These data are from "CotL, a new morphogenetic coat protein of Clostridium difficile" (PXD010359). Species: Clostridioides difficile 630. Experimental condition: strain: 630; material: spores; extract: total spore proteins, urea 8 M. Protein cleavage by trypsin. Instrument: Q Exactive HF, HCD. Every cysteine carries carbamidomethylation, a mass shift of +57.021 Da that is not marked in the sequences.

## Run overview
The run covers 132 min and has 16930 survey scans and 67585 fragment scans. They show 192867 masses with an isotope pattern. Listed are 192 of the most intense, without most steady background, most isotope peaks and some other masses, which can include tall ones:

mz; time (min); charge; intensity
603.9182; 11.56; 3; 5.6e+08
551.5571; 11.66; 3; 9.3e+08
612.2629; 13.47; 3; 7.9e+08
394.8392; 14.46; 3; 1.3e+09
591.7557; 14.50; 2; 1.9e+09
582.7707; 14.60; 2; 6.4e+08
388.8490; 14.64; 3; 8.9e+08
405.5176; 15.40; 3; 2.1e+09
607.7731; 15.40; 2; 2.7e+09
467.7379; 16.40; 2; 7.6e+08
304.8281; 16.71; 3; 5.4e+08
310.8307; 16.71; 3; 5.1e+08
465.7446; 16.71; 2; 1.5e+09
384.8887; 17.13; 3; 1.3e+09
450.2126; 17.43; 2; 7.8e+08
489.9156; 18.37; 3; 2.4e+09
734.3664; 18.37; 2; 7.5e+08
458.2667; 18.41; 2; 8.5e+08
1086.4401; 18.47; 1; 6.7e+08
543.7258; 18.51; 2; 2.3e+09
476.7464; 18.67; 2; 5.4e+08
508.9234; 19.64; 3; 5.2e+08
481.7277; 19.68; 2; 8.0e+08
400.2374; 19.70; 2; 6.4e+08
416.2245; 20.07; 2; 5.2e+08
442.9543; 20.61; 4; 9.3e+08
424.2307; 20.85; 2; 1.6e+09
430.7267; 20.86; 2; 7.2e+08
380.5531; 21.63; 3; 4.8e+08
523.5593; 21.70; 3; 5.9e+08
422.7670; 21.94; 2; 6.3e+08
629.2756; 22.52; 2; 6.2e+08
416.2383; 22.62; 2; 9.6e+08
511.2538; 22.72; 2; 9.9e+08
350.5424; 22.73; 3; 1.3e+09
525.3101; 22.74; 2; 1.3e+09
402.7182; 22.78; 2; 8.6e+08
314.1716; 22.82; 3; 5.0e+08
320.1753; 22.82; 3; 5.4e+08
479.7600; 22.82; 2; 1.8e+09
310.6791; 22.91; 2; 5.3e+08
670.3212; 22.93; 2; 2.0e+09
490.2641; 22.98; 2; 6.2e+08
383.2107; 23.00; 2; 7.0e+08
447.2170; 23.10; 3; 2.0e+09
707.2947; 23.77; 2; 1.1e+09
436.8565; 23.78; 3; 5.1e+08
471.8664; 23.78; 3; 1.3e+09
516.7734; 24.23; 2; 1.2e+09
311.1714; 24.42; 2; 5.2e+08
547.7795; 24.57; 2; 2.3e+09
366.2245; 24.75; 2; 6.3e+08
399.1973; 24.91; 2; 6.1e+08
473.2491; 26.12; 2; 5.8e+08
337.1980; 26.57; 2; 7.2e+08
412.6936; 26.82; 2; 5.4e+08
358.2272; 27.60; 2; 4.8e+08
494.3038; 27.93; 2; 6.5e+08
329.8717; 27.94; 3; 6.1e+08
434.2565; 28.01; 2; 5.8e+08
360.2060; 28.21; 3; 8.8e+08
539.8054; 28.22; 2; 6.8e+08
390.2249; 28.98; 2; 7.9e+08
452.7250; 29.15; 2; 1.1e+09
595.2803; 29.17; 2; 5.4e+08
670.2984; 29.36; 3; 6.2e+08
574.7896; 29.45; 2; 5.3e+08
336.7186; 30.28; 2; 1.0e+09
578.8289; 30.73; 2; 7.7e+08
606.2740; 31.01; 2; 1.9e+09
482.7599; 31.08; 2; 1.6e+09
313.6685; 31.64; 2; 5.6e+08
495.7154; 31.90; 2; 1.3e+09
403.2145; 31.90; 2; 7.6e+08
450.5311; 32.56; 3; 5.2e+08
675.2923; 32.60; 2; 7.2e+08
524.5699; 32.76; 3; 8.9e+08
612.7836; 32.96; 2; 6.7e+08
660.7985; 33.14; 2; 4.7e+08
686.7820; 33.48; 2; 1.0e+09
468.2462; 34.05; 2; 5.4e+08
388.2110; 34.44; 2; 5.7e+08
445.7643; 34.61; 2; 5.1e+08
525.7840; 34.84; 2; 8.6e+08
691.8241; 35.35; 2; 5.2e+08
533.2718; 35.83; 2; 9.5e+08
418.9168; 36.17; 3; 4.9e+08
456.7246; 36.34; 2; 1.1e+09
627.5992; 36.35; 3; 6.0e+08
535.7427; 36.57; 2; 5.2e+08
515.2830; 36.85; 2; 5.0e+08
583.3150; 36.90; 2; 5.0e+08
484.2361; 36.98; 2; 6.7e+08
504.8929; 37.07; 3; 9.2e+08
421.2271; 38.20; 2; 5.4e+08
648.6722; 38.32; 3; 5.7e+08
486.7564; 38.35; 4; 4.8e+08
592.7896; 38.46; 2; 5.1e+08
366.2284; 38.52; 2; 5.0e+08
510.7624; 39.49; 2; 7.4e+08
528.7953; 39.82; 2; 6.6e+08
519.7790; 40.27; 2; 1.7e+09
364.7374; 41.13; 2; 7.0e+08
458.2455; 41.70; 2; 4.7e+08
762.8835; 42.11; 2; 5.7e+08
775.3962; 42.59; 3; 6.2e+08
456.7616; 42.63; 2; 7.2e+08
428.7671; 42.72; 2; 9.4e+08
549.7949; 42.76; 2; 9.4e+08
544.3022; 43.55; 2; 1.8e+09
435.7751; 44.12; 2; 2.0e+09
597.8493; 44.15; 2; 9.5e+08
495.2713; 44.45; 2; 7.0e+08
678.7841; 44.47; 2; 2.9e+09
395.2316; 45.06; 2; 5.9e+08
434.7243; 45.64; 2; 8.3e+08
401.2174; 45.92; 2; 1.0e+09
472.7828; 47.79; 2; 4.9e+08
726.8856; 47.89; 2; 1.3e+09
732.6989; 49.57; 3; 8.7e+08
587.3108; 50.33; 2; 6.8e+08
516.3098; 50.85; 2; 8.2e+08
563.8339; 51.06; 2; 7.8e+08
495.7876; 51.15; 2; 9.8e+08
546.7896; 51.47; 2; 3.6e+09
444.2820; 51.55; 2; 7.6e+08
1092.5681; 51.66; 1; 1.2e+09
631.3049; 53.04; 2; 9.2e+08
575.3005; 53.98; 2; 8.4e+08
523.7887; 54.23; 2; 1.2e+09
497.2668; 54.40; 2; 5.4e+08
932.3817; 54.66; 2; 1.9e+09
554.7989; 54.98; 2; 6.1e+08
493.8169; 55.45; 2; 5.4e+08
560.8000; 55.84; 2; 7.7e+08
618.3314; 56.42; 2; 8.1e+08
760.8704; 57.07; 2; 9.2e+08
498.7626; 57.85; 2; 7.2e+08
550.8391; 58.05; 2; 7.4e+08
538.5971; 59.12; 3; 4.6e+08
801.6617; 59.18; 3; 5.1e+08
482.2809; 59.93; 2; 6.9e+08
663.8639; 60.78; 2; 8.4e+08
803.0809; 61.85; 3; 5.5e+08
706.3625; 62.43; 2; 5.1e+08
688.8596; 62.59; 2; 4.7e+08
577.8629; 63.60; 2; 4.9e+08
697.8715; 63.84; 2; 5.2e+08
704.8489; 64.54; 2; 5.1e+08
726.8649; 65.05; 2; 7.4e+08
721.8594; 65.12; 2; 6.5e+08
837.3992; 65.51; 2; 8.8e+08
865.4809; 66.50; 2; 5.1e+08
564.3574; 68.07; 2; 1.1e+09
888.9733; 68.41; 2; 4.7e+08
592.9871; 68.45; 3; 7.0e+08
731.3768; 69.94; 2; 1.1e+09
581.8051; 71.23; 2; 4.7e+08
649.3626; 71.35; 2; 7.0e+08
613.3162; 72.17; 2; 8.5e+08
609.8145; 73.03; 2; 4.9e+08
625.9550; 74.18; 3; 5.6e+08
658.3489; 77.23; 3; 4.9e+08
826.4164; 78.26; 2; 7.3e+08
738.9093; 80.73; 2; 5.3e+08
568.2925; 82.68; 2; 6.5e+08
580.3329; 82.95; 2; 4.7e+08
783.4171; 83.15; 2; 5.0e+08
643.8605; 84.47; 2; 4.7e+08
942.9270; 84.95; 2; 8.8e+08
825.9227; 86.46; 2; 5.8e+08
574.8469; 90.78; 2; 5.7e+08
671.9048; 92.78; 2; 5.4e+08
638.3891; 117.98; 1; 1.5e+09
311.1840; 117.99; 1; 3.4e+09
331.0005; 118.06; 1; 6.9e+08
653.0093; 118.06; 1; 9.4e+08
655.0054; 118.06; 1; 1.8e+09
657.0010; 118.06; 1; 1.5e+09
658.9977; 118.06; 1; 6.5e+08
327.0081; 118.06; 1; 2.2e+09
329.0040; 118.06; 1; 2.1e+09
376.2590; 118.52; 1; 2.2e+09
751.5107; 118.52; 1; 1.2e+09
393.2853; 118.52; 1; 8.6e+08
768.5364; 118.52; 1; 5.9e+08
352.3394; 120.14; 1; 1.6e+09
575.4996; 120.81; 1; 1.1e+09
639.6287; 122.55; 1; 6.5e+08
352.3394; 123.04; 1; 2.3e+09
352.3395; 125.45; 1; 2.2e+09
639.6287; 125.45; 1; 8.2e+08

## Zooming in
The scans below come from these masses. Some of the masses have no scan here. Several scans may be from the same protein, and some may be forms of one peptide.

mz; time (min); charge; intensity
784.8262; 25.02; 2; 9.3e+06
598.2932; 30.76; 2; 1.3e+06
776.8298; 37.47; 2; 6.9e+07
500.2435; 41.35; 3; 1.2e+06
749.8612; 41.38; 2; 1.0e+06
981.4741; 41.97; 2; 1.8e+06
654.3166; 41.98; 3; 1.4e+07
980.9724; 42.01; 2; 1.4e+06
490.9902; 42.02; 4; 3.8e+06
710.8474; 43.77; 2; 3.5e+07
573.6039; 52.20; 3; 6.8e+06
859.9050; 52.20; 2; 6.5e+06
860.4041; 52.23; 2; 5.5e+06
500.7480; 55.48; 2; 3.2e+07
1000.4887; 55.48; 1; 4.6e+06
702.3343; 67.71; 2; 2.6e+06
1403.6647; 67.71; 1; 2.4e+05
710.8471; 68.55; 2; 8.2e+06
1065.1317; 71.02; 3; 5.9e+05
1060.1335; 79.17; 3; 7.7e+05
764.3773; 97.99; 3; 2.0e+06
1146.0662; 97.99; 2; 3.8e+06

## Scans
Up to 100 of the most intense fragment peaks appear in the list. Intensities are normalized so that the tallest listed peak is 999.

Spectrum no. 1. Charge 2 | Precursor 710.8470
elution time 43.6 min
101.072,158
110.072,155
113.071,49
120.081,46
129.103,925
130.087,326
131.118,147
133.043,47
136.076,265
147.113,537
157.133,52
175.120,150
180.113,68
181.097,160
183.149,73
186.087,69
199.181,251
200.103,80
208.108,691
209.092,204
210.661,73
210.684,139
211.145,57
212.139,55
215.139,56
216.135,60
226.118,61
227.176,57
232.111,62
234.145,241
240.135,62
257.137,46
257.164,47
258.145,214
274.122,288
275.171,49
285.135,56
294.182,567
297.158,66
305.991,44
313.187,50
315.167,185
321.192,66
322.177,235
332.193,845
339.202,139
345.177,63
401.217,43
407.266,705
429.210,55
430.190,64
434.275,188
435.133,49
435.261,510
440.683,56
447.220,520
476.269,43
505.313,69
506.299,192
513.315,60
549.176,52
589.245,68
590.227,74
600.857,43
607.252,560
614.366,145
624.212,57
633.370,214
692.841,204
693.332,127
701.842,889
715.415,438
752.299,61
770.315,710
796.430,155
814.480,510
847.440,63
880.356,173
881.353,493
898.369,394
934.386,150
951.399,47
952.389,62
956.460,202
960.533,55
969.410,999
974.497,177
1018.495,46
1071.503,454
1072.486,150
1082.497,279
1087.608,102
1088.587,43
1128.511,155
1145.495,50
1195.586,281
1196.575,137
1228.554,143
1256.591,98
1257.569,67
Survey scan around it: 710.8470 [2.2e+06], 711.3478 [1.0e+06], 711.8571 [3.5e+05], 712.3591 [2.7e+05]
Hits: {"QPLLAQYCDGQK": 0.99}
Protein: Spore cortex-lytic enzyme pre-pro-form (sleC, Q188Z5)
Fragment annotation: 147.113 -> y1 | 275.171 -> y2 | 332.193 -> y3 | 447.220 -> y4 | 607.252 -> y5 | 770.315 -> y6 | 898.369 -> y7 | 969.410 -> y8 | 1082.497 -> y9 | 1195.586 -> y10 | 226.118 -> b2 | 339.202 -> b3 | 129.103 -> y1-H2O | 130.087 -> y1-NH3 | 258.145 -> y2-NH3 | 315.167 -> y3-NH3 | 429.210 -> y4-H2O | 430.190 -> y4-NH3 | 589.245 -> y5-H2O | 590.227 -> y5-NH3 | 752.299 -> y6-H2O | 880.356 -> y7-H2O | 881.353 -> y7-NH3 | 440.683 -> y7-H2O^2 | 951.399 -> y8-H2O | 952.389 -> y8-NH3 | 208.108 -> b2-H2O | 209.092 -> b2-NH3 | 321.192 -> b3-H2O | 322.177 -> b3-NH3 | 434.275 -> b4-H2O | 435.261 -> b4-NH3 | 505.313 -> b5-H2O | 506.299 -> b5-NH3 | 633.370 -> b6-H2O | 796.430 -> b7-H2O | 956.460 -> b8-H2O | 1071.503 -> b9-H2O | 1072.486 -> b9-NH3 | 1128.511 -> b10-H2O | 1257.569 -> b11-NH3 | 101.072 -> a1 | 701.842 -> precursor-H2O^2 | 183.149 -> int PL-CO | 186.087 -> int GQ | 199.181 -> int LL-CO | 200.103 -> int AQ | 211.145 -> int PL | 227.176 -> int LL | 313.187 -> int LAQ | 133.043 -> imm(C(cam)) | 136.076 -> imm(Y)

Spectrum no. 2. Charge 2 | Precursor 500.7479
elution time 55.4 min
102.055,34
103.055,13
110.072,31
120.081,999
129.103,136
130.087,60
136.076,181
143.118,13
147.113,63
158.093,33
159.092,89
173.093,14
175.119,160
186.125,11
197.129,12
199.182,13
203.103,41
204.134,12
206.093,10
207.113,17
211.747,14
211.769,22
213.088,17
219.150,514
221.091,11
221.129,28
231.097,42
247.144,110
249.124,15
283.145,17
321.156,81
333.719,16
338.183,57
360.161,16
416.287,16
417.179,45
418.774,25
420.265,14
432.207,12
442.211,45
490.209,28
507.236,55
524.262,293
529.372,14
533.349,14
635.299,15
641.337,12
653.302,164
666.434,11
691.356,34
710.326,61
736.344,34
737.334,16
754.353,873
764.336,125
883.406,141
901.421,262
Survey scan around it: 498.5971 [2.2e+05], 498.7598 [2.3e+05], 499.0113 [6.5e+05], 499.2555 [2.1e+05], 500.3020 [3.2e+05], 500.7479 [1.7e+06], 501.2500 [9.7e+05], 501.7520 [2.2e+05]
Hits: {"VFTEWYR": 0.99}
Protein: Spore cortex-lytic enzyme pre-pro-form (sleC, Q188Z5)
Fragment annotation: 175.119 -> y1 | 338.183 -> y2 | 524.262 -> y3 | 653.302 -> y4 | 754.353 -> y5 | 901.421 -> y6 | 247.144 -> b2 | 158.093 -> y1-NH3 | 321.156 -> y2-NH3 | 507.236 -> y3-NH3 | 635.299 -> y4-H2O | 736.344 -> y5-H2O | 883.406 -> y6-H2O | 442.211 -> y6-H2O^2 | 219.150 -> a2 | 203.103 -> int TE-CO | 213.088 -> int TE-H2O | 221.129 -> int FT-CO | 231.097 -> int TE | 249.124 -> int FT | 417.179 -> int TEW | 102.055 -> imm(E) | 120.081 -> imm(F) | 136.076 -> imm(Y) | 159.092 -> imm(W)

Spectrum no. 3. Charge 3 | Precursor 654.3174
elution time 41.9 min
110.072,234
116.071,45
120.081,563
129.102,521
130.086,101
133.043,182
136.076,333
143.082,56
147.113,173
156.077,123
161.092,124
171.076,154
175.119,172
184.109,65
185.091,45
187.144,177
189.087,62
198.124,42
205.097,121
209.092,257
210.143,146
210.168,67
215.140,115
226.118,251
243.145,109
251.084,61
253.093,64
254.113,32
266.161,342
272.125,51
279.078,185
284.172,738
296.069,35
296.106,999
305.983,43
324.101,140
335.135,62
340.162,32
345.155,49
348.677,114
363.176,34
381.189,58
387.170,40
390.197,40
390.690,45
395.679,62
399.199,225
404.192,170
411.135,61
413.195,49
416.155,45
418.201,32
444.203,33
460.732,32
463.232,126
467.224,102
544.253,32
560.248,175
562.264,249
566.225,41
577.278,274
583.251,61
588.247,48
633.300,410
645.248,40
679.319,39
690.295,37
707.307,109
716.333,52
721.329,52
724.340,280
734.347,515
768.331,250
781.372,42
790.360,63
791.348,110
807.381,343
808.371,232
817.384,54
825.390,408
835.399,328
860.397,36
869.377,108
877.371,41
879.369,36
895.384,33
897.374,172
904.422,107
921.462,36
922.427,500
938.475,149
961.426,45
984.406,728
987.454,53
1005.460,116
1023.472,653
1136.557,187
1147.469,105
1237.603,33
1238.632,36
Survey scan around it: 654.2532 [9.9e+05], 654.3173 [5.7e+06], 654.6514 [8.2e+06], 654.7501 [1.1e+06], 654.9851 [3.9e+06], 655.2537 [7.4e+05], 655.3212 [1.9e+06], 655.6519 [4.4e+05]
Hits: {"NKGYNFTITSTTAYDHK": 0.99}
Protein: Spore cortex-lytic enzyme pre-pro-form (sleC, Q188Z5)
Fragment annotation: 147.113 -> y1 | 284.172 -> y2 | 399.199 -> y3 | 562.264 -> y4 | 633.300 -> y5 | 734.347 -> y6 | 835.399 -> y7 | 418.201 -> y7^2 | 922.427 -> y8 | 1023.472 -> y9 | 1136.557 -> y10 | 1237.603 -> y11 | 243.145 -> b2 | 463.232 -> b4 | 577.278 -> b5 | 724.340 -> b6 | 825.390 -> b7 | 413.195 -> b7^2 | 938.475 -> b8 | 129.102 -> y1-H2O | 130.086 -> y1-NH3 | 266.161 -> y2-H2O | 381.189 -> y3-H2O | 544.253 -> y4-H2O | 716.333 -> y6-H2O | 817.384 -> y7-H2O | 904.422 -> y8-H2O | 1005.460 -> y9-H2O | 226.118 -> b2-NH3 | 560.248 -> b5-NH3 | 807.381 -> b7-H2O | 808.371 -> b7-NH3 | 404.192 -> b7-H2O^2 | 460.732 -> b8-H2O^2 | 161.092 -> int TS-CO | 171.076 -> int TS-H2O | 187.144 -> int TI-CO | 189.087 -> int TS | 215.140 -> int TI | 253.093 -> int DH | 335.135 -> int GYN | 416.155 -> int YDH | 110.072 -> imm(H) | 120.081 -> imm(F) | 136.076 -> imm(Y)
Probable second peptide in the scan: CYSEDWYER/2 at m/z 654.25, with 175.119 -> y1 | 324.101 -> b2 | 411.135 -> b3 | 467.224 -> y3 | 768.331 -> y5 | 897.374 -> y6 | 984.406 -> y7 | 1147.469 -> y8

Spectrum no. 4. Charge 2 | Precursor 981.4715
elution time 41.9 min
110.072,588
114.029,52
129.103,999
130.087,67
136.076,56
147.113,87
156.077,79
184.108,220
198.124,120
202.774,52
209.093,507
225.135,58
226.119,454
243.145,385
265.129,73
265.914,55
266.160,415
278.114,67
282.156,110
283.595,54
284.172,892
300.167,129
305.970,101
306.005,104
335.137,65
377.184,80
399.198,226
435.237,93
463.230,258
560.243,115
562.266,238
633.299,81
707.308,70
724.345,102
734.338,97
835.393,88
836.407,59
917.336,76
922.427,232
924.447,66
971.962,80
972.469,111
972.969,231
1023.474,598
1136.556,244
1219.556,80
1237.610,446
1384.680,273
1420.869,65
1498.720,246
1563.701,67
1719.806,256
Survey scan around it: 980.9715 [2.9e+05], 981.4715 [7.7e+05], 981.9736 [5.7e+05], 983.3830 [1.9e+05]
Hits: {"NKGYNFTITSTTAYDHK at M+1": 0.98}
Protein: Spore cortex-lytic enzyme pre-pro-form (sleC, Q188Z5)
Fragment annotation: 147.113 -> y1 | 284.172 -> y2 | 399.198 -> y3 | 562.266 -> y4 | 633.299 -> y5 | 835.393 -> y7 | 922.427 -> y8 | 1023.474 -> y9 | 1136.556 -> y10 | 1237.610 -> y11 | 1384.680 -> y12 | 1498.720 -> y13 | 243.145 -> b2 | 300.167 -> b3 | 463.230 -> b4 | 724.345 -> b6 | 129.103 -> y1-H2O | 130.087 -> y1-NH3 | 266.160 -> y2-H2O | 225.135 -> b2-H2O | 226.119 -> b2-NH3 | 282.156 -> b3-H2O | 560.243 -> b5-NH3 | 707.308 -> b6-NH3 | 435.237 -> a4 | 971.962 -> precursor-H2O^2 | 972.469 -> precursor-NH3^2 | 278.114 -> int YN | 335.137 -> int GYN | 110.072 -> imm(H) | 136.076 -> imm(Y) | 972.969 -> precursor-NH3^2 13C

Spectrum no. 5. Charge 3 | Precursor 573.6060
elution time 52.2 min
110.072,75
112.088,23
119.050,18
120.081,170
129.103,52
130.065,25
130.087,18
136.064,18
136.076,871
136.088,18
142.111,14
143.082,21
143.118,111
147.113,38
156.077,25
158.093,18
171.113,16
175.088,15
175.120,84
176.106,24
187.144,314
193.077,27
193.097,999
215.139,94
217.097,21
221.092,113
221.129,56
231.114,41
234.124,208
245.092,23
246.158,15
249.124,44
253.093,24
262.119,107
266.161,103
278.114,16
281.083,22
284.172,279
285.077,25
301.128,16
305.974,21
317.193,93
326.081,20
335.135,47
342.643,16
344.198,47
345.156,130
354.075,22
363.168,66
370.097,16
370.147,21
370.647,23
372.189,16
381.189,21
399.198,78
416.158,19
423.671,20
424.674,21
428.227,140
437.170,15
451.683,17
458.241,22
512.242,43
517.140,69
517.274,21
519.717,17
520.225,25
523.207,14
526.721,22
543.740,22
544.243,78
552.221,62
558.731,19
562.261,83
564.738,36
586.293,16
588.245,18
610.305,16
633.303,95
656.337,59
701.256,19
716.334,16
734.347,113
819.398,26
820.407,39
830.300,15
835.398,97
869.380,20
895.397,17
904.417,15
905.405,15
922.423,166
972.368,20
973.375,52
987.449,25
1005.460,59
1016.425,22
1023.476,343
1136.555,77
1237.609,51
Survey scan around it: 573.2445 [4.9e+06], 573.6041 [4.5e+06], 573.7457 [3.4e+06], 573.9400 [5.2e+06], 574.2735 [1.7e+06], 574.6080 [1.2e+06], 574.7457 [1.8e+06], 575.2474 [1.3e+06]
Against scan 3, the neutral mass is about 242.13 Da lighter. Shared peaks include that scan's y4, y5, y6, y7, y8, y9, y10 and y11. Moved by the same mass: scan 3's b4 to 221.092 (b2 here), b5 to 335.135 (b3 here).
Hits: {"GYNFTITSTTAYDHK": 0.99}
Protein: Spore cortex-lytic enzyme pre-pro-form (sleC, Q188Z5)
Fragment annotation: 147.113 -> y1 | 284.172 -> y2 | 399.198 -> y3 | 562.261 -> y4 | 633.303 -> y5 | 734.347 -> y6 | 835.398 -> y7 | 922.423 -> y8 | 1023.476 -> y9 | 512.242 -> y9^2 | 1136.555 -> y10 | 1237.609 -> y11 | 221.092 -> b2 | 335.135 -> b3 | 129.103 -> y1-H2O | 130.087 -> y1-NH3 | 266.161 -> y2-H2O | 381.189 -> y3-H2O | 716.334 -> y6-H2O | 904.417 -> y8-H2O | 905.405 -> y8-NH3 | 1005.460 -> y9-H2O | 610.305 -> y11-H2O^2 | 193.097 -> a2 | 187.144 -> int TI-CO | 215.139 -> int TI | 221.129 -> int FT-CO | 231.114 -> int FT-H2O | 234.124 -> int NF-CO | 249.124 -> int FT | 253.093 -> int DH | 262.119 -> int NF | 278.114 -> int YN | 345.156 -> int NFT-H2O | 363.168 -> int NFT | 416.158 -> int YDH | 110.072 -> imm(H) | 120.081 -> imm(F) | 136.076 -> imm(Y)

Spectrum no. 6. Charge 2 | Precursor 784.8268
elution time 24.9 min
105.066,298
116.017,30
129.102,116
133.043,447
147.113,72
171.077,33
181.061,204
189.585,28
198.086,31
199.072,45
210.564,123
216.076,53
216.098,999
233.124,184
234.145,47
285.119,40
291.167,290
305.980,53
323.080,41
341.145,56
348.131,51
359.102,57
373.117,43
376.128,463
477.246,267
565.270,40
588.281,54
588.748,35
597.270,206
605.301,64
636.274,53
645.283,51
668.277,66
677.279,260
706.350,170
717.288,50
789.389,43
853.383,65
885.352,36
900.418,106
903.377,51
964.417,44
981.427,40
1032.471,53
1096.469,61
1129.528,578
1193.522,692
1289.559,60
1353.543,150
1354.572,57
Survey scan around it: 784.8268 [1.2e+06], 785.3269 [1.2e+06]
Hits: {"SQCPDQM(+15.99)TQWGSK": 0.99}
Protein: Spore cortex-lytic enzyme pre-pro-form (sleC, Q188Z5)
Fragment annotation: 147.113 -> y1 | 234.145 -> y2 | 291.167 -> y3 | 477.246 -> y4 | 605.301 -> y5 | 706.350 -> y6 | 853.383 -> y7 | 981.427 -> y8 | 1096.469 -> y9 | 1193.522 -> y10 | 597.270 -> y10^2 | 1353.543 -> y11 | 677.279 -> y11^2 | 216.098 -> b2 | 376.128 -> b3 | 129.102 -> y1-H2O | 588.281 -> y5-NH3 | 789.389 -> y7-CH4SO | 964.417 -> y8-NH3 | 1032.471 -> y9-CH4SO | 1129.528 -> y10-CH4SO | 588.748 -> y10-NH3^2 | 1289.559 -> y11-CH4SO | 645.283 -> y11-CH4SO^2 | 668.277 -> y11-H2O^2 | 198.086 -> b2-H2O | 199.072 -> b2-NH3 | 359.102 -> b3-NH3 | 348.131 -> a3 | 341.145 -> int PDQ | 373.117 -> int CPD | 717.288 -> int PDQM(+15.99)TQ | 133.043 -> imm(C(cam))

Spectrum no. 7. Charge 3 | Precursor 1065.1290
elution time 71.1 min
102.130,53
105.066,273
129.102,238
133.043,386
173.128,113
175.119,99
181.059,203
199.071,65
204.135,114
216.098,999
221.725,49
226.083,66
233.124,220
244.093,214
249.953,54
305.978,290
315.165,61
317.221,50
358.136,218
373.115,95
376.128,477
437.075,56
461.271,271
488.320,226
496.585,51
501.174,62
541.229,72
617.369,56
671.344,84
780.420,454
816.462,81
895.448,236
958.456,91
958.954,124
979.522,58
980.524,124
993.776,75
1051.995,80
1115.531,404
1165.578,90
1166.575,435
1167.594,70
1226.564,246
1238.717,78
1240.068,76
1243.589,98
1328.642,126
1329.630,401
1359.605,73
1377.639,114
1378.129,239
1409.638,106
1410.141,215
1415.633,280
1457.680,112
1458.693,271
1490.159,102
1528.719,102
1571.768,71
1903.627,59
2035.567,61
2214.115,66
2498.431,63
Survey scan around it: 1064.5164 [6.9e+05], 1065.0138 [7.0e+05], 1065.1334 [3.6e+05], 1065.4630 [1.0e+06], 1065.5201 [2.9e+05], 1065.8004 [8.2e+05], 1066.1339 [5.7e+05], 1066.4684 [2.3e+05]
Compared with scan 6, the neutral mass is about 1624.73 Da heavier. Shared peaks include scan 6's b2 and b3. Moved by the same mass, divided by the ion's charge: that scan's y10^2 to 1409.638 (y24^2 here).
Hits: {"SQCPDQM(+15.99)TQWGSKDLGDQGYDYESILR": 0.90}
Protein: Spore cortex-lytic enzyme pre-pro-form (sleC, Q188Z5)
Fragment annotation: 175.119 -> y1 | 488.320 -> y4 | 617.369 -> y5 | 780.420 -> y6 | 895.448 -> y7 | 1115.531 -> y9 | 1243.589 -> y10 | 1415.633 -> y12 | 1528.719 -> y13 | 958.456 -> y17^2 | 1409.638 -> y24^2 | 216.098 -> b2 | 376.128 -> b3 | 1226.564 -> y10-NH3 | 1377.639 -> y24-CH4SO^2 | 199.071 -> b2-NH3 | 358.136 -> int GDQG | 373.115 -> int CPD | 501.174 -> int QCPD | 133.043 -> imm(C(cam)) | 958.954 -> y17^2 13C | 1378.129 -> y24-CH4SO^2 13C | 1410.141 -> y24^2 13C
Probable second peptide in the scan: SINENLEYGEYGANLGSLGK/2 at m/z 1064.52, with 204.135 -> y2 | 315.165 -> b3 | 461.271 -> y5 | 816.462 -> y9 | 979.522 -> y10 | 1165.578 -> y12 | 1328.642 -> y13

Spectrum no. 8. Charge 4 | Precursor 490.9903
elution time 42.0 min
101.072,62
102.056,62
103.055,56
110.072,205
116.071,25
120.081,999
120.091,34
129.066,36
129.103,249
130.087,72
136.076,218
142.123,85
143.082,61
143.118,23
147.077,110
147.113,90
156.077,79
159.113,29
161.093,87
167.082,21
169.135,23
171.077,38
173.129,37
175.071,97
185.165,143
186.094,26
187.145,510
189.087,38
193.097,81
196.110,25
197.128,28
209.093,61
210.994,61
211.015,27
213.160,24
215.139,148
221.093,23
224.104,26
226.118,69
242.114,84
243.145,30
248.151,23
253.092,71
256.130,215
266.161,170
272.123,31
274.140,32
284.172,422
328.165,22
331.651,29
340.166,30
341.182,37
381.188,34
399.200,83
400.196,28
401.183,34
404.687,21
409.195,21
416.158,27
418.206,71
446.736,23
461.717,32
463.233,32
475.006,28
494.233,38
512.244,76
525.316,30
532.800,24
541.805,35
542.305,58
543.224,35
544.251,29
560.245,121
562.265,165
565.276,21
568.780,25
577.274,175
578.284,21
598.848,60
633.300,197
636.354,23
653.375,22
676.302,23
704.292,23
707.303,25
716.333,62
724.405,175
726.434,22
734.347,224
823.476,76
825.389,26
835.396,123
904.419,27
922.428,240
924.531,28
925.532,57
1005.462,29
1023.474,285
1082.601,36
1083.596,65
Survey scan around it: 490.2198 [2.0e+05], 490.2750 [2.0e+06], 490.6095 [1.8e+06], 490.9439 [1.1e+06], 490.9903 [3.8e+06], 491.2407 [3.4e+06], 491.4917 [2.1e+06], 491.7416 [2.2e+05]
The same neutral mass as scan 3, in a different charge state and at about the same time. Shared peaks include scan 3's y3, y4, y5, y6, y7, y7^2, y8 and y9.
Hits: {"NKGYNFTITSTTAYDHK": 0.99}
Protein: Spore cortex-lytic enzyme pre-pro-form (sleC, Q188Z5)
Fragment annotation: 147.113 -> y1 | 284.172 -> y2 | 399.200 -> y3 | 562.265 -> y4 | 633.300 -> y5 | 734.347 -> y6 | 835.396 -> y7 | 418.206 -> y7^2 | 922.428 -> y8 | 461.717 -> y8^2 | 1023.474 -> y9 | 512.244 -> y9^2 | 568.780 -> y10^2 | 243.145 -> b2 | 463.233 -> b4 | 577.274 -> b5 | 825.389 -> b7 | 129.103 -> y1-H2O | 130.087 -> y1-NH3 | 266.161 -> y2-H2O | 381.188 -> y3-H2O | 544.251 -> y4-H2O | 716.333 -> y6-H2O | 409.195 -> y7-H2O^2 | 904.419 -> y8-H2O | 1005.462 -> y9-H2O | 226.118 -> b2-NH3 | 560.245 -> b5-NH3 | 404.687 -> b7-NH3^2 | 161.093 -> int TS-CO | 171.077 -> int TS-H2O | 187.145 -> int TI-CO | 189.087 -> int TS | 193.097 -> int GY-CO | 197.128 -> int TI-H2O | 215.139 -> int TI | 221.093 -> int GY | 253.092 -> int DH | 416.158 -> int YDH | 110.072 -> imm(H) | 120.081 -> imm(F) | 136.076 -> imm(Y)
Probable second peptide in the scan: SSVIGTTVAQQIHK/3 at m/z 490.27, with 175.071 -> b2 | 274.140 -> b3 | 525.316 -> y4 | 653.375 -> y5 | 823.476 -> y7 | 924.531 -> y8 | 1082.601 -> y10

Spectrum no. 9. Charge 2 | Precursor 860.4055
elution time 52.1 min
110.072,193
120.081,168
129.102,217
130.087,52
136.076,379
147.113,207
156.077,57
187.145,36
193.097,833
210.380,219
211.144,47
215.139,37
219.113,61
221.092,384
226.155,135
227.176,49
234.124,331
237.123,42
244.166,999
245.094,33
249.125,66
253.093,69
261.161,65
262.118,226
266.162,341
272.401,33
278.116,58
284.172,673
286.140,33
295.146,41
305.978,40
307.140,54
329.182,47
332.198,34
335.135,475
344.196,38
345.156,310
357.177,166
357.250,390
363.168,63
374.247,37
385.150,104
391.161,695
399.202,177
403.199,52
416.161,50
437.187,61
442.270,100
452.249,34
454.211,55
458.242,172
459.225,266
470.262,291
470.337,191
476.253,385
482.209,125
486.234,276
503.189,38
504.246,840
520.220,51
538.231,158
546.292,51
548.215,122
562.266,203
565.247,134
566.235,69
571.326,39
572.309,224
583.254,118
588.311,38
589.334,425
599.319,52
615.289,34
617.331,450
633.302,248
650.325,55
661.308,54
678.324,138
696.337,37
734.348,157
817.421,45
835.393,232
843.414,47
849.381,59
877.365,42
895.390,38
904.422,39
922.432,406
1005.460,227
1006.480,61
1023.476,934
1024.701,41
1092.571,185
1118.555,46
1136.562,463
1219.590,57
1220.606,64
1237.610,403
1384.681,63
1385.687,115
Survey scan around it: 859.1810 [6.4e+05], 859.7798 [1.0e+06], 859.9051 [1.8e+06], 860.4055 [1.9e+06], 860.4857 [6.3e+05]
Hits: {"GYNFTITSTTAYDHK at M+1": 0.99}
Protein: Spore cortex-lytic enzyme pre-pro-form (sleC, Q188Z5)
Fragment annotation: 147.113 -> y1 | 284.172 -> y2 | 399.202 -> y3 | 562.266 -> y4 | 633.302 -> y5 | 734.348 -> y6 | 835.393 -> y7 | 922.432 -> y8 | 1023.476 -> y9 | 1136.562 -> y10 | 1237.610 -> y11 | 1384.681 -> y12 | 221.092 -> b2 | 335.135 -> b3 | 482.209 -> b4 | 583.254 -> b5 | 696.337 -> b6 | 129.102 -> y1-H2O | 130.087 -> y1-NH3 | 266.162 -> y2-H2O | 615.289 -> y5-H2O | 904.422 -> y8-H2O | 1005.460 -> y9-H2O | 1118.555 -> y10-H2O | 1219.590 -> y11-H2O | 565.247 -> b5-H2O | 566.235 -> b5-NH3 | 678.324 -> b6-H2O | 193.097 -> a2 | 307.140 -> a3 | 454.211 -> a4 | 187.145 -> int TI-CO | 215.139 -> int TI | 234.124 -> int NF-CO | 249.125 -> int FT | 253.093 -> int DH | 262.118 -> int NF | 278.116 -> int YN | 345.156 -> int NFT-H2O | 363.168 -> int NFT | 416.161 -> int YDH | 476.253 -> int NFTI | 110.072 -> imm(H) | 120.081 -> imm(F) | 136.076 -> imm(Y) | 1385.687 -> y12 13C

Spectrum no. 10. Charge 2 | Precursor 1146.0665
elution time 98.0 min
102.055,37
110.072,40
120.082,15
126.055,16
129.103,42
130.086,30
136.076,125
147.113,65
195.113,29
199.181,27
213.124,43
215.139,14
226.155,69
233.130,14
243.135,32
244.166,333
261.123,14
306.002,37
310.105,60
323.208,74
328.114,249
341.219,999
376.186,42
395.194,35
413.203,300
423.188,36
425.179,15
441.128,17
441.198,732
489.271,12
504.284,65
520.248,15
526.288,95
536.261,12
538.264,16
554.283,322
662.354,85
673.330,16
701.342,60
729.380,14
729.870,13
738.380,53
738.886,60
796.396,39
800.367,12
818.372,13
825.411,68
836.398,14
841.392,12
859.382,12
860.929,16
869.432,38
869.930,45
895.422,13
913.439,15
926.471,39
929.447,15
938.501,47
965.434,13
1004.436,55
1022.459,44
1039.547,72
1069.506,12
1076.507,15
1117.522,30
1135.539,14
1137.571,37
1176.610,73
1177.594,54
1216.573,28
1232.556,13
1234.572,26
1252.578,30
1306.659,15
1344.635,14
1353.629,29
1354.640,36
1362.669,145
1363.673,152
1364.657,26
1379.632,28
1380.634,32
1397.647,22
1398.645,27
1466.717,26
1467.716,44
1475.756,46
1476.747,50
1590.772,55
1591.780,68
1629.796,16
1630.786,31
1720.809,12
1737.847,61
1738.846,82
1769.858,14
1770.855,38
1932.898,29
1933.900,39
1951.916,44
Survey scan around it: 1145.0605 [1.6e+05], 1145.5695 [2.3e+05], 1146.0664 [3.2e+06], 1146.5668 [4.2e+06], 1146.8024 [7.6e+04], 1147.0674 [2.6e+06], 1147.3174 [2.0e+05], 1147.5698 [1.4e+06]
Hits: {"(-17.03)-QSELIFDIGEHTLYGTYPPK": 0.99}
Protein: Spore cortex-lytic enzyme pre-pro-form (sleC, Q188Z5)
Fragment annotation: 147.113 -> y1 | 244.166 -> y2 | 341.219 -> y3 | 504.284 -> y4 | 662.354 -> y6 | 825.411 -> y7 | 938.501 -> y8 | 1039.547 -> y9 | 1176.610 -> y10 | 1362.669 -> y12 | 1475.756 -> y13 | 738.380 -> y13^2 | 1590.772 -> y14 | 1737.847 -> y15 | 869.432 -> y15^2 | 328.114 -> b3 | 441.198 -> b4 | 554.283 -> b5 | 701.342 -> b6 | 1252.578 -> b11 | 1353.629 -> b12 | 1466.717 -> b13 | 1629.796 -> b14 | 129.103 -> y1-H2O | 130.086 -> y1-NH3 | 226.155 -> y2-H2O | 323.208 -> y3-H2O | 673.330 -> y12-NH3^2 | 729.380 -> y13-H2O^2 | 729.870 -> y13-NH3^2 | 1720.809 -> y15-NH3 | 310.105 -> b3-H2O | 423.188 -> b4-H2O | 1234.572 -> b11-H2O | 1769.858 -> b16-H2O | 1932.898 -> b17-H2O | 1933.900 -> b17-NH3 | 413.203 -> a4 | 526.288 -> a5 | 195.113 -> int PP | 215.139 -> int TL | 233.130 -> int YP-CO | 243.135 -> int EL | 261.123 -> int YP | 376.186 -> int IFD | 425.179 -> int GEHT | 489.271 -> int LIFD | 102.055 -> imm(E) | 110.072 -> imm(H) | 120.082 -> imm(F) | 136.076 -> imm(Y) | 738.886 -> y13^2 13C | 869.930 -> y15^2 13C | 1354.640 -> b12 13C | 1363.673 -> y12 13C | 1467.716 -> b13 13C | 1476.747 -> y13 13C | 1591.780 -> y14 13C | 1630.786 -> b14 13C | 1738.846 -> y15 13C

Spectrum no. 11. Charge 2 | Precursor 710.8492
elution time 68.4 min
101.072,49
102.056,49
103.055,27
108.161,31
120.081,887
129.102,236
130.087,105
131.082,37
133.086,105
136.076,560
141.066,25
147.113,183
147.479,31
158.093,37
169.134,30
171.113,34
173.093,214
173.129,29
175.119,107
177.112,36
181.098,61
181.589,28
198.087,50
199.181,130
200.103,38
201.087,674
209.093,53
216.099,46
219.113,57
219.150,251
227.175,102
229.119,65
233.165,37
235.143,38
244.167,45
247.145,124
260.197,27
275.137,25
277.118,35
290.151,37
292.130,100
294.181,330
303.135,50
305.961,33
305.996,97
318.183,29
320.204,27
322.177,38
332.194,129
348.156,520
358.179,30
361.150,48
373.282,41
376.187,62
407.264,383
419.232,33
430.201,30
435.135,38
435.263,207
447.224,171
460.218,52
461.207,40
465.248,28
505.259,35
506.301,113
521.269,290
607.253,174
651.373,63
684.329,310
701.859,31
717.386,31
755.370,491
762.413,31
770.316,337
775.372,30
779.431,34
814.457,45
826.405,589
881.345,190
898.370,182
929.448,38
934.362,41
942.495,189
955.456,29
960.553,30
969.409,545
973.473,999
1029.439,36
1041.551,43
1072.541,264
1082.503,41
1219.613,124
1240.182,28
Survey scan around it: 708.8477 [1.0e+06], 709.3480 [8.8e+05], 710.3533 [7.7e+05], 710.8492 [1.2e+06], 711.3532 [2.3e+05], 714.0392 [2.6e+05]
Same precursor as scan 1, but 25 min later. Recurring here: scan 1's y1, y3, y4, y5, y6, y7, y8 and y9.
Hits: {"QPLLAQYCDGQK": 0.99}
Protein: Spore cortex-lytic enzyme pre-pro-form (sleC, Q188Z5)
Fragment annotation: 147.113 -> y1 | 332.194 -> y3 | 447.224 -> y4 | 607.253 -> y5 | 770.316 -> y6 | 898.370 -> y7 | 969.409 -> y8 | 1082.503 -> y9 | 651.373 -> b6 | 814.457 -> b7 | 129.102 -> y1-H2O | 130.087 -> y1-NH3 | 430.201 -> y4-NH3 | 881.345 -> y7-NH3 | 209.093 -> b2-NH3 | 322.177 -> b3-NH3 | 435.263 -> b4-NH3 | 506.301 -> b5-NH3 | 101.072 -> a1 | 136.076 -> imm(Y)

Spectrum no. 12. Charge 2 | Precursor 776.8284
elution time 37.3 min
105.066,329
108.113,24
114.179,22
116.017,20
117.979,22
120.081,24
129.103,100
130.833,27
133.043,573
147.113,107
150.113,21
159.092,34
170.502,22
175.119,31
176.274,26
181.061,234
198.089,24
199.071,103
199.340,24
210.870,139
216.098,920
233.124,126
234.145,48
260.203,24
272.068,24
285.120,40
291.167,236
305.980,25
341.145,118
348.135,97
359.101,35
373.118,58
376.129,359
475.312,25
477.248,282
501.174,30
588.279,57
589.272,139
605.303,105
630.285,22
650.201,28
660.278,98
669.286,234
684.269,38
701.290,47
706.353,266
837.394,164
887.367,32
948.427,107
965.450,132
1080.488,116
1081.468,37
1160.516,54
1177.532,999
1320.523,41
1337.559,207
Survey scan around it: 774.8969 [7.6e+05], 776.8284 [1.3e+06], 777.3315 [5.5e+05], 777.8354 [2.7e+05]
Compared with scan 6, the neutral mass is about 16.00 Da lighter. Shared peaks include that scan's b2, b3, y1, y2, y3, y4, y5 and y6. Moved by the same mass, divided by the ion's charge: that scan's y7 to 837.394, y8 to 965.450, y9 to 1080.488, y10 to 1177.532, y10^2 to 589.272.
Hits: {"SQCPDQMTQWGSK": 0.99}
Protein: Spore cortex-lytic enzyme pre-pro-form (sleC, Q188Z5)
Fragment annotation: 147.113 -> y1 | 234.145 -> y2 | 291.167 -> y3 | 477.248 -> y4 | 605.303 -> y5 | 706.353 -> y6 | 837.394 -> y7 | 965.450 -> y8 | 1080.488 -> y9 | 1177.532 -> y10 | 589.272 -> y10^2 | 1337.559 -> y11 | 669.286 -> y11^2 | 216.098 -> b2 | 376.129 -> b3 | 129.103 -> y1-H2O | 588.279 -> y5-NH3 | 948.427 -> y8-NH3 | 1160.516 -> y10-NH3 | 660.278 -> y11-H2O^2 | 198.089 -> b2-H2O | 199.071 -> b2-NH3 | 359.101 -> b3-NH3 | 348.135 -> a3 | 341.145 -> int PDQ | 373.118 -> int CPD | 501.174 -> int QCPD | 701.290 -> int PDQMTQ | 133.043 -> imm(C(cam)) | 159.092 -> imm(W)

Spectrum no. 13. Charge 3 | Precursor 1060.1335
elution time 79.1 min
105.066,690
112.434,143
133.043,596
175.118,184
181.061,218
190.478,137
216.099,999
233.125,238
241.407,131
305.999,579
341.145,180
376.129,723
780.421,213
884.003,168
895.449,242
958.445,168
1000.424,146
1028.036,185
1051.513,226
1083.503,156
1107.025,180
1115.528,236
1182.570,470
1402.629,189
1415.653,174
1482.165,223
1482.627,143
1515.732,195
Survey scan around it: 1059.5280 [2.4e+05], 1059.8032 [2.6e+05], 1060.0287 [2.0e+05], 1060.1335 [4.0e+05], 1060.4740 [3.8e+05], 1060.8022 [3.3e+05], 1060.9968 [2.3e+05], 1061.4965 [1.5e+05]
Hits: {"SQCPDQMTQWGSKDLGDQGYDYESILR at M+1": 0.85}
Protein: Spore cortex-lytic enzyme pre-pro-form (sleC, Q188Z5)
Fragment annotation: 175.118 -> y1 | 780.421 -> y6 | 895.449 -> y7 | 1115.528 -> y9 | 1415.653 -> y12 | 958.445 -> y17^2 | 1051.513 -> y18^2 | 216.099 -> b2 | 376.129 -> b3 | 1107.025 -> y19-NH3^2 | 341.145 -> int PDQ | 133.043 -> imm(C(cam))

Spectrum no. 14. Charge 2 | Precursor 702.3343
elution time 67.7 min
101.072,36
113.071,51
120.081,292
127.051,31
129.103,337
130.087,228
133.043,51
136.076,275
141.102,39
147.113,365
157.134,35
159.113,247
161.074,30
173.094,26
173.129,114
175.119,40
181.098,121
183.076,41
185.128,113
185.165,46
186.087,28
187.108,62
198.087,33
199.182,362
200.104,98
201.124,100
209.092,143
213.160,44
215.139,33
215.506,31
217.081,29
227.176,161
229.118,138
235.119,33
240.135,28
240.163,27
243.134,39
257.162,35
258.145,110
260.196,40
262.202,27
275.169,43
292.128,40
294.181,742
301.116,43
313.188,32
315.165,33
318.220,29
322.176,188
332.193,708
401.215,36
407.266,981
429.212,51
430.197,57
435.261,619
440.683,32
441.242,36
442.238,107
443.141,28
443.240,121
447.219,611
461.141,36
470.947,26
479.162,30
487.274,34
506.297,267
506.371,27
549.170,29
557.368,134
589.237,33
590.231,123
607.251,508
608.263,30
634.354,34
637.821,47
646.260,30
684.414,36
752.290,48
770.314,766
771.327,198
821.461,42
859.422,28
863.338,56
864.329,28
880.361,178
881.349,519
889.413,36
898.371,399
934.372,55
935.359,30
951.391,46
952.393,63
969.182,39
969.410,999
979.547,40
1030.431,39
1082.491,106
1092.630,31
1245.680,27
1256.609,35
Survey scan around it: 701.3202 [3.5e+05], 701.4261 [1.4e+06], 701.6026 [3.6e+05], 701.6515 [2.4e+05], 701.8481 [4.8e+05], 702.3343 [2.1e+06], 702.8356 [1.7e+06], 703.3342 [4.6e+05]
Compared with scan 1, the neutral mass is about 17.03 Da lighter. Recurring here: scan 1's y2, y3, y4, y5, y6, y7, y8 and y9. Shifted by that mass: scan 1's b2 to 209.092, b3 to 322.176.
Hits: {"(-17.03)-QPLLAQYCDGQK": 0.99}
Protein: Spore cortex-lytic enzyme pre-pro-form (sleC, Q188Z5)
Fragment annotation: 147.113 -> y1 | 275.169 -> y2 | 332.193 -> y3 | 447.219 -> y4 | 607.251 -> y5 | 770.314 -> y6 | 898.371 -> y7 | 969.410 -> y8 | 1082.491 -> y9 | 209.092 -> b2 | 322.176 -> b3 | 435.261 -> b4 | 506.297 -> b5 | 634.354 -> b6 | 129.103 -> y1-H2O | 130.087 -> y1-NH3 | 257.162 -> y2-H2O | 258.145 -> y2-NH3 | 315.165 -> y3-NH3 | 429.212 -> y4-H2O | 430.197 -> y4-NH3 | 589.237 -> y5-H2O | 880.361 -> y7-H2O | 881.349 -> y7-NH3 | 440.683 -> y7-H2O^2 | 951.391 -> y8-H2O | 181.098 -> a2 | 294.181 -> a3 | 407.266 -> a4 | 157.134 -> int LA-CO | 185.128 -> int LA | 186.087 -> int GQ | 199.182 -> int LL-CO | 200.104 -> int AQ | 227.176 -> int LL | 292.128 -> int QY | 301.116 -> int DGQ | 313.188 -> int LAQ | 461.141 -> int CDGQ | 101.072 -> imm(Q) | 133.043 -> imm(C(cam)) | 136.076 -> imm(Y)

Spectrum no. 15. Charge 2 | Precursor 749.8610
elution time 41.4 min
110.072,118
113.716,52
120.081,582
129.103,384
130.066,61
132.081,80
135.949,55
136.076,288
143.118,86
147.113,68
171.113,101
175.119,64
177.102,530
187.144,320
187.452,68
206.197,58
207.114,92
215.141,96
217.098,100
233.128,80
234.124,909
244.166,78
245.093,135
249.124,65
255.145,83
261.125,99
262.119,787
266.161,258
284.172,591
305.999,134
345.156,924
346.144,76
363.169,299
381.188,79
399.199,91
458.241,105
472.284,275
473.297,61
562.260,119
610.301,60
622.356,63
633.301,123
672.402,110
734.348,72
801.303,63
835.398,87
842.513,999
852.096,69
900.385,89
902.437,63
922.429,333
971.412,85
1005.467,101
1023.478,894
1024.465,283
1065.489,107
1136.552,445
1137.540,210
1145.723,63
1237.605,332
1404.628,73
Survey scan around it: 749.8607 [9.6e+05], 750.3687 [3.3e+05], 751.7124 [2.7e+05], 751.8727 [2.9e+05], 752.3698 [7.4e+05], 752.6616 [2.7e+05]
Against scan 5, the neutral mass is about 220.09 Da lighter. Recurring here: scan 5's y4, y5, y6, y7, y8, y9, y10 and y11.
Hits: {"NFTITSTTAYDHK": 0.99}
Protein: Spore cortex-lytic enzyme pre-pro-form (sleC, Q188Z5)
Fragment annotation: 147.113 -> y1 | 284.172 -> y2 | 399.199 -> y3 | 562.260 -> y4 | 633.301 -> y5 | 734.348 -> y6 | 835.398 -> y7 | 922.429 -> y8 | 1023.478 -> y9 | 1136.552 -> y10 | 1237.605 -> y11 | 262.119 -> b2 | 363.169 -> b3 | 129.103 -> y1-H2O | 266.161 -> y2-H2O | 381.188 -> y3-H2O | 1005.467 -> y9-H2O | 610.301 -> y11-H2O^2 | 245.093 -> b2-NH3 | 345.156 -> b3-H2O | 346.144 -> b3-NH3 | 458.241 -> b4-H2O | 234.124 -> a2 | 187.144 -> int TI-CO | 215.141 -> int TI | 249.124 -> int FT | 110.072 -> imm(H) | 120.081 -> imm(F) | 136.076 -> imm(Y)

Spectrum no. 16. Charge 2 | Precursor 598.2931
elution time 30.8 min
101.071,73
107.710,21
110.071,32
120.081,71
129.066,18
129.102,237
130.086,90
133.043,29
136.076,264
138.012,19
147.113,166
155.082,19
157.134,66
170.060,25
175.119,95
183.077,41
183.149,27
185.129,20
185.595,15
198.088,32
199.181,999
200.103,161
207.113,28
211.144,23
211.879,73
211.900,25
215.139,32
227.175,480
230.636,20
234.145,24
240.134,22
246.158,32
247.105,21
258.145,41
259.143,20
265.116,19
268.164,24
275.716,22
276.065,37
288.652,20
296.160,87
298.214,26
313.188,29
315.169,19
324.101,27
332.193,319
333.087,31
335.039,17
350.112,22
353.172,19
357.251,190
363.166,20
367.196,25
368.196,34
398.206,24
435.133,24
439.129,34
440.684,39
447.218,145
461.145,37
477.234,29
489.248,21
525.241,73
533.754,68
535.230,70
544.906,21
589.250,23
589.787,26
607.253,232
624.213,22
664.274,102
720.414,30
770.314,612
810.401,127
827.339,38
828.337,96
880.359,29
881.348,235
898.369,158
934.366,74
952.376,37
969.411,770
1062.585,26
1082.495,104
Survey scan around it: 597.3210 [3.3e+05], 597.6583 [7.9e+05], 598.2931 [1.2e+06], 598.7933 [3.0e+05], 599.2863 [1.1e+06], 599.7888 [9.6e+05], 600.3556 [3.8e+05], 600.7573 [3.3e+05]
Relative to scan 1, this peptide measures about 225.11 Da lighter. Shared peaks include scan 1's y1, y3, y4, y5, y6, y7, y8 and y9.
Hits: {"LLAQYCDGQK": 0.99}
Protein: Spore cortex-lytic enzyme pre-pro-form (sleC, Q188Z5)
Fragment annotation: 147.113 -> y1 | 332.193 -> y3 | 447.218 -> y4 | 607.253 -> y5 | 770.314 -> y6 | 898.369 -> y7 | 969.411 -> y8 | 1082.495 -> y9 | 227.175 -> b2 | 298.214 -> b3 | 129.102 -> y1-H2O | 130.086 -> y1-NH3 | 258.145 -> y2-NH3 | 315.169 -> y3-NH3 | 880.359 -> y7-H2O | 881.348 -> y7-NH3 | 440.684 -> y7-H2O^2 | 952.376 -> y8-NH3 | 199.181 -> a2 | 157.134 -> int LA-CO | 185.129 -> int LA | 200.103 -> int AQ | 276.065 -> int CD | 313.188 -> int LAQ | 324.101 -> int YC | 333.087 -> int CDG | 363.166 -> int AQY | 439.129 -> int YCD | 461.145 -> int CDGQ | 101.071 -> imm(Q) | 133.043 -> imm(C(cam)) | 136.076 -> imm(Y)

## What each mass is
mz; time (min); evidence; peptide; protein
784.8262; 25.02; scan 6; SQCPDQM(+15.99)TQWGSK; sleC
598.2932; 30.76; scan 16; LLAQYCDGQK; sleC
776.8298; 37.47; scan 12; SQCPDQMTQWGSK; sleC
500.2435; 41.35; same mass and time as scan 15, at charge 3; NFTITSTTAYDHK; sleC
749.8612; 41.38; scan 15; NFTITSTTAYDHK; sleC
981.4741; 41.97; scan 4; NKGYNFTITSTTAYDHK at M+1; sleC
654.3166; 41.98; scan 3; NKGYNFTITSTTAYDHK; sleC
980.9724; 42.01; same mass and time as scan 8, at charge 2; NKGYNFTITSTTAYDHK; sleC
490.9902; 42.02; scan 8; NKGYNFTITSTTAYDHK; sleC
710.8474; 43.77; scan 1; QPLLAQYCDGQK; sleC
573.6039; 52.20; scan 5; GYNFTITSTTAYDHK; sleC
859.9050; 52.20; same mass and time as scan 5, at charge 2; GYNFTITSTTAYDHK; sleC
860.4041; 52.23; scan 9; GYNFTITSTTAYDHK at M+1; sleC
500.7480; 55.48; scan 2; VFTEWYR; sleC
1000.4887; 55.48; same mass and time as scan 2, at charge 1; VFTEWYR; sleC
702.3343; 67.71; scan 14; (-17.03)-QPLLAQYCDGQK; sleC
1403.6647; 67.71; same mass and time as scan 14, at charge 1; (-17.03)-QPLLAQYCDGQK; sleC
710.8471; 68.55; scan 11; QPLLAQYCDGQK; sleC
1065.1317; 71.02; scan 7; SQCPDQM(+15.99)TQWGSKDLGDQGYDYESILR; sleC
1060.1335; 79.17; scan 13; SQCPDQMTQWGSKDLGDQGYDYESILR at M+1; sleC
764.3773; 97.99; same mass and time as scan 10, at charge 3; (-17.03)-QSELIFDIGEHTLYGTYPPK; sleC
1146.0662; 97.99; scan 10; (-17.03)-QSELIFDIGEHTLYGTYPPK; sleC

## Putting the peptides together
- Scans 1, 2, 3, 4, 5, 6, 7, 8, 9, 10, 11, 12, 13, 14, 15 and 16: 9 peptides of Spore cortex-lytic enzyme pre-pro-form (sleC, Q188Z5). These scans cover residues 120-139, 221-244 and 275-313 of its 423 residues.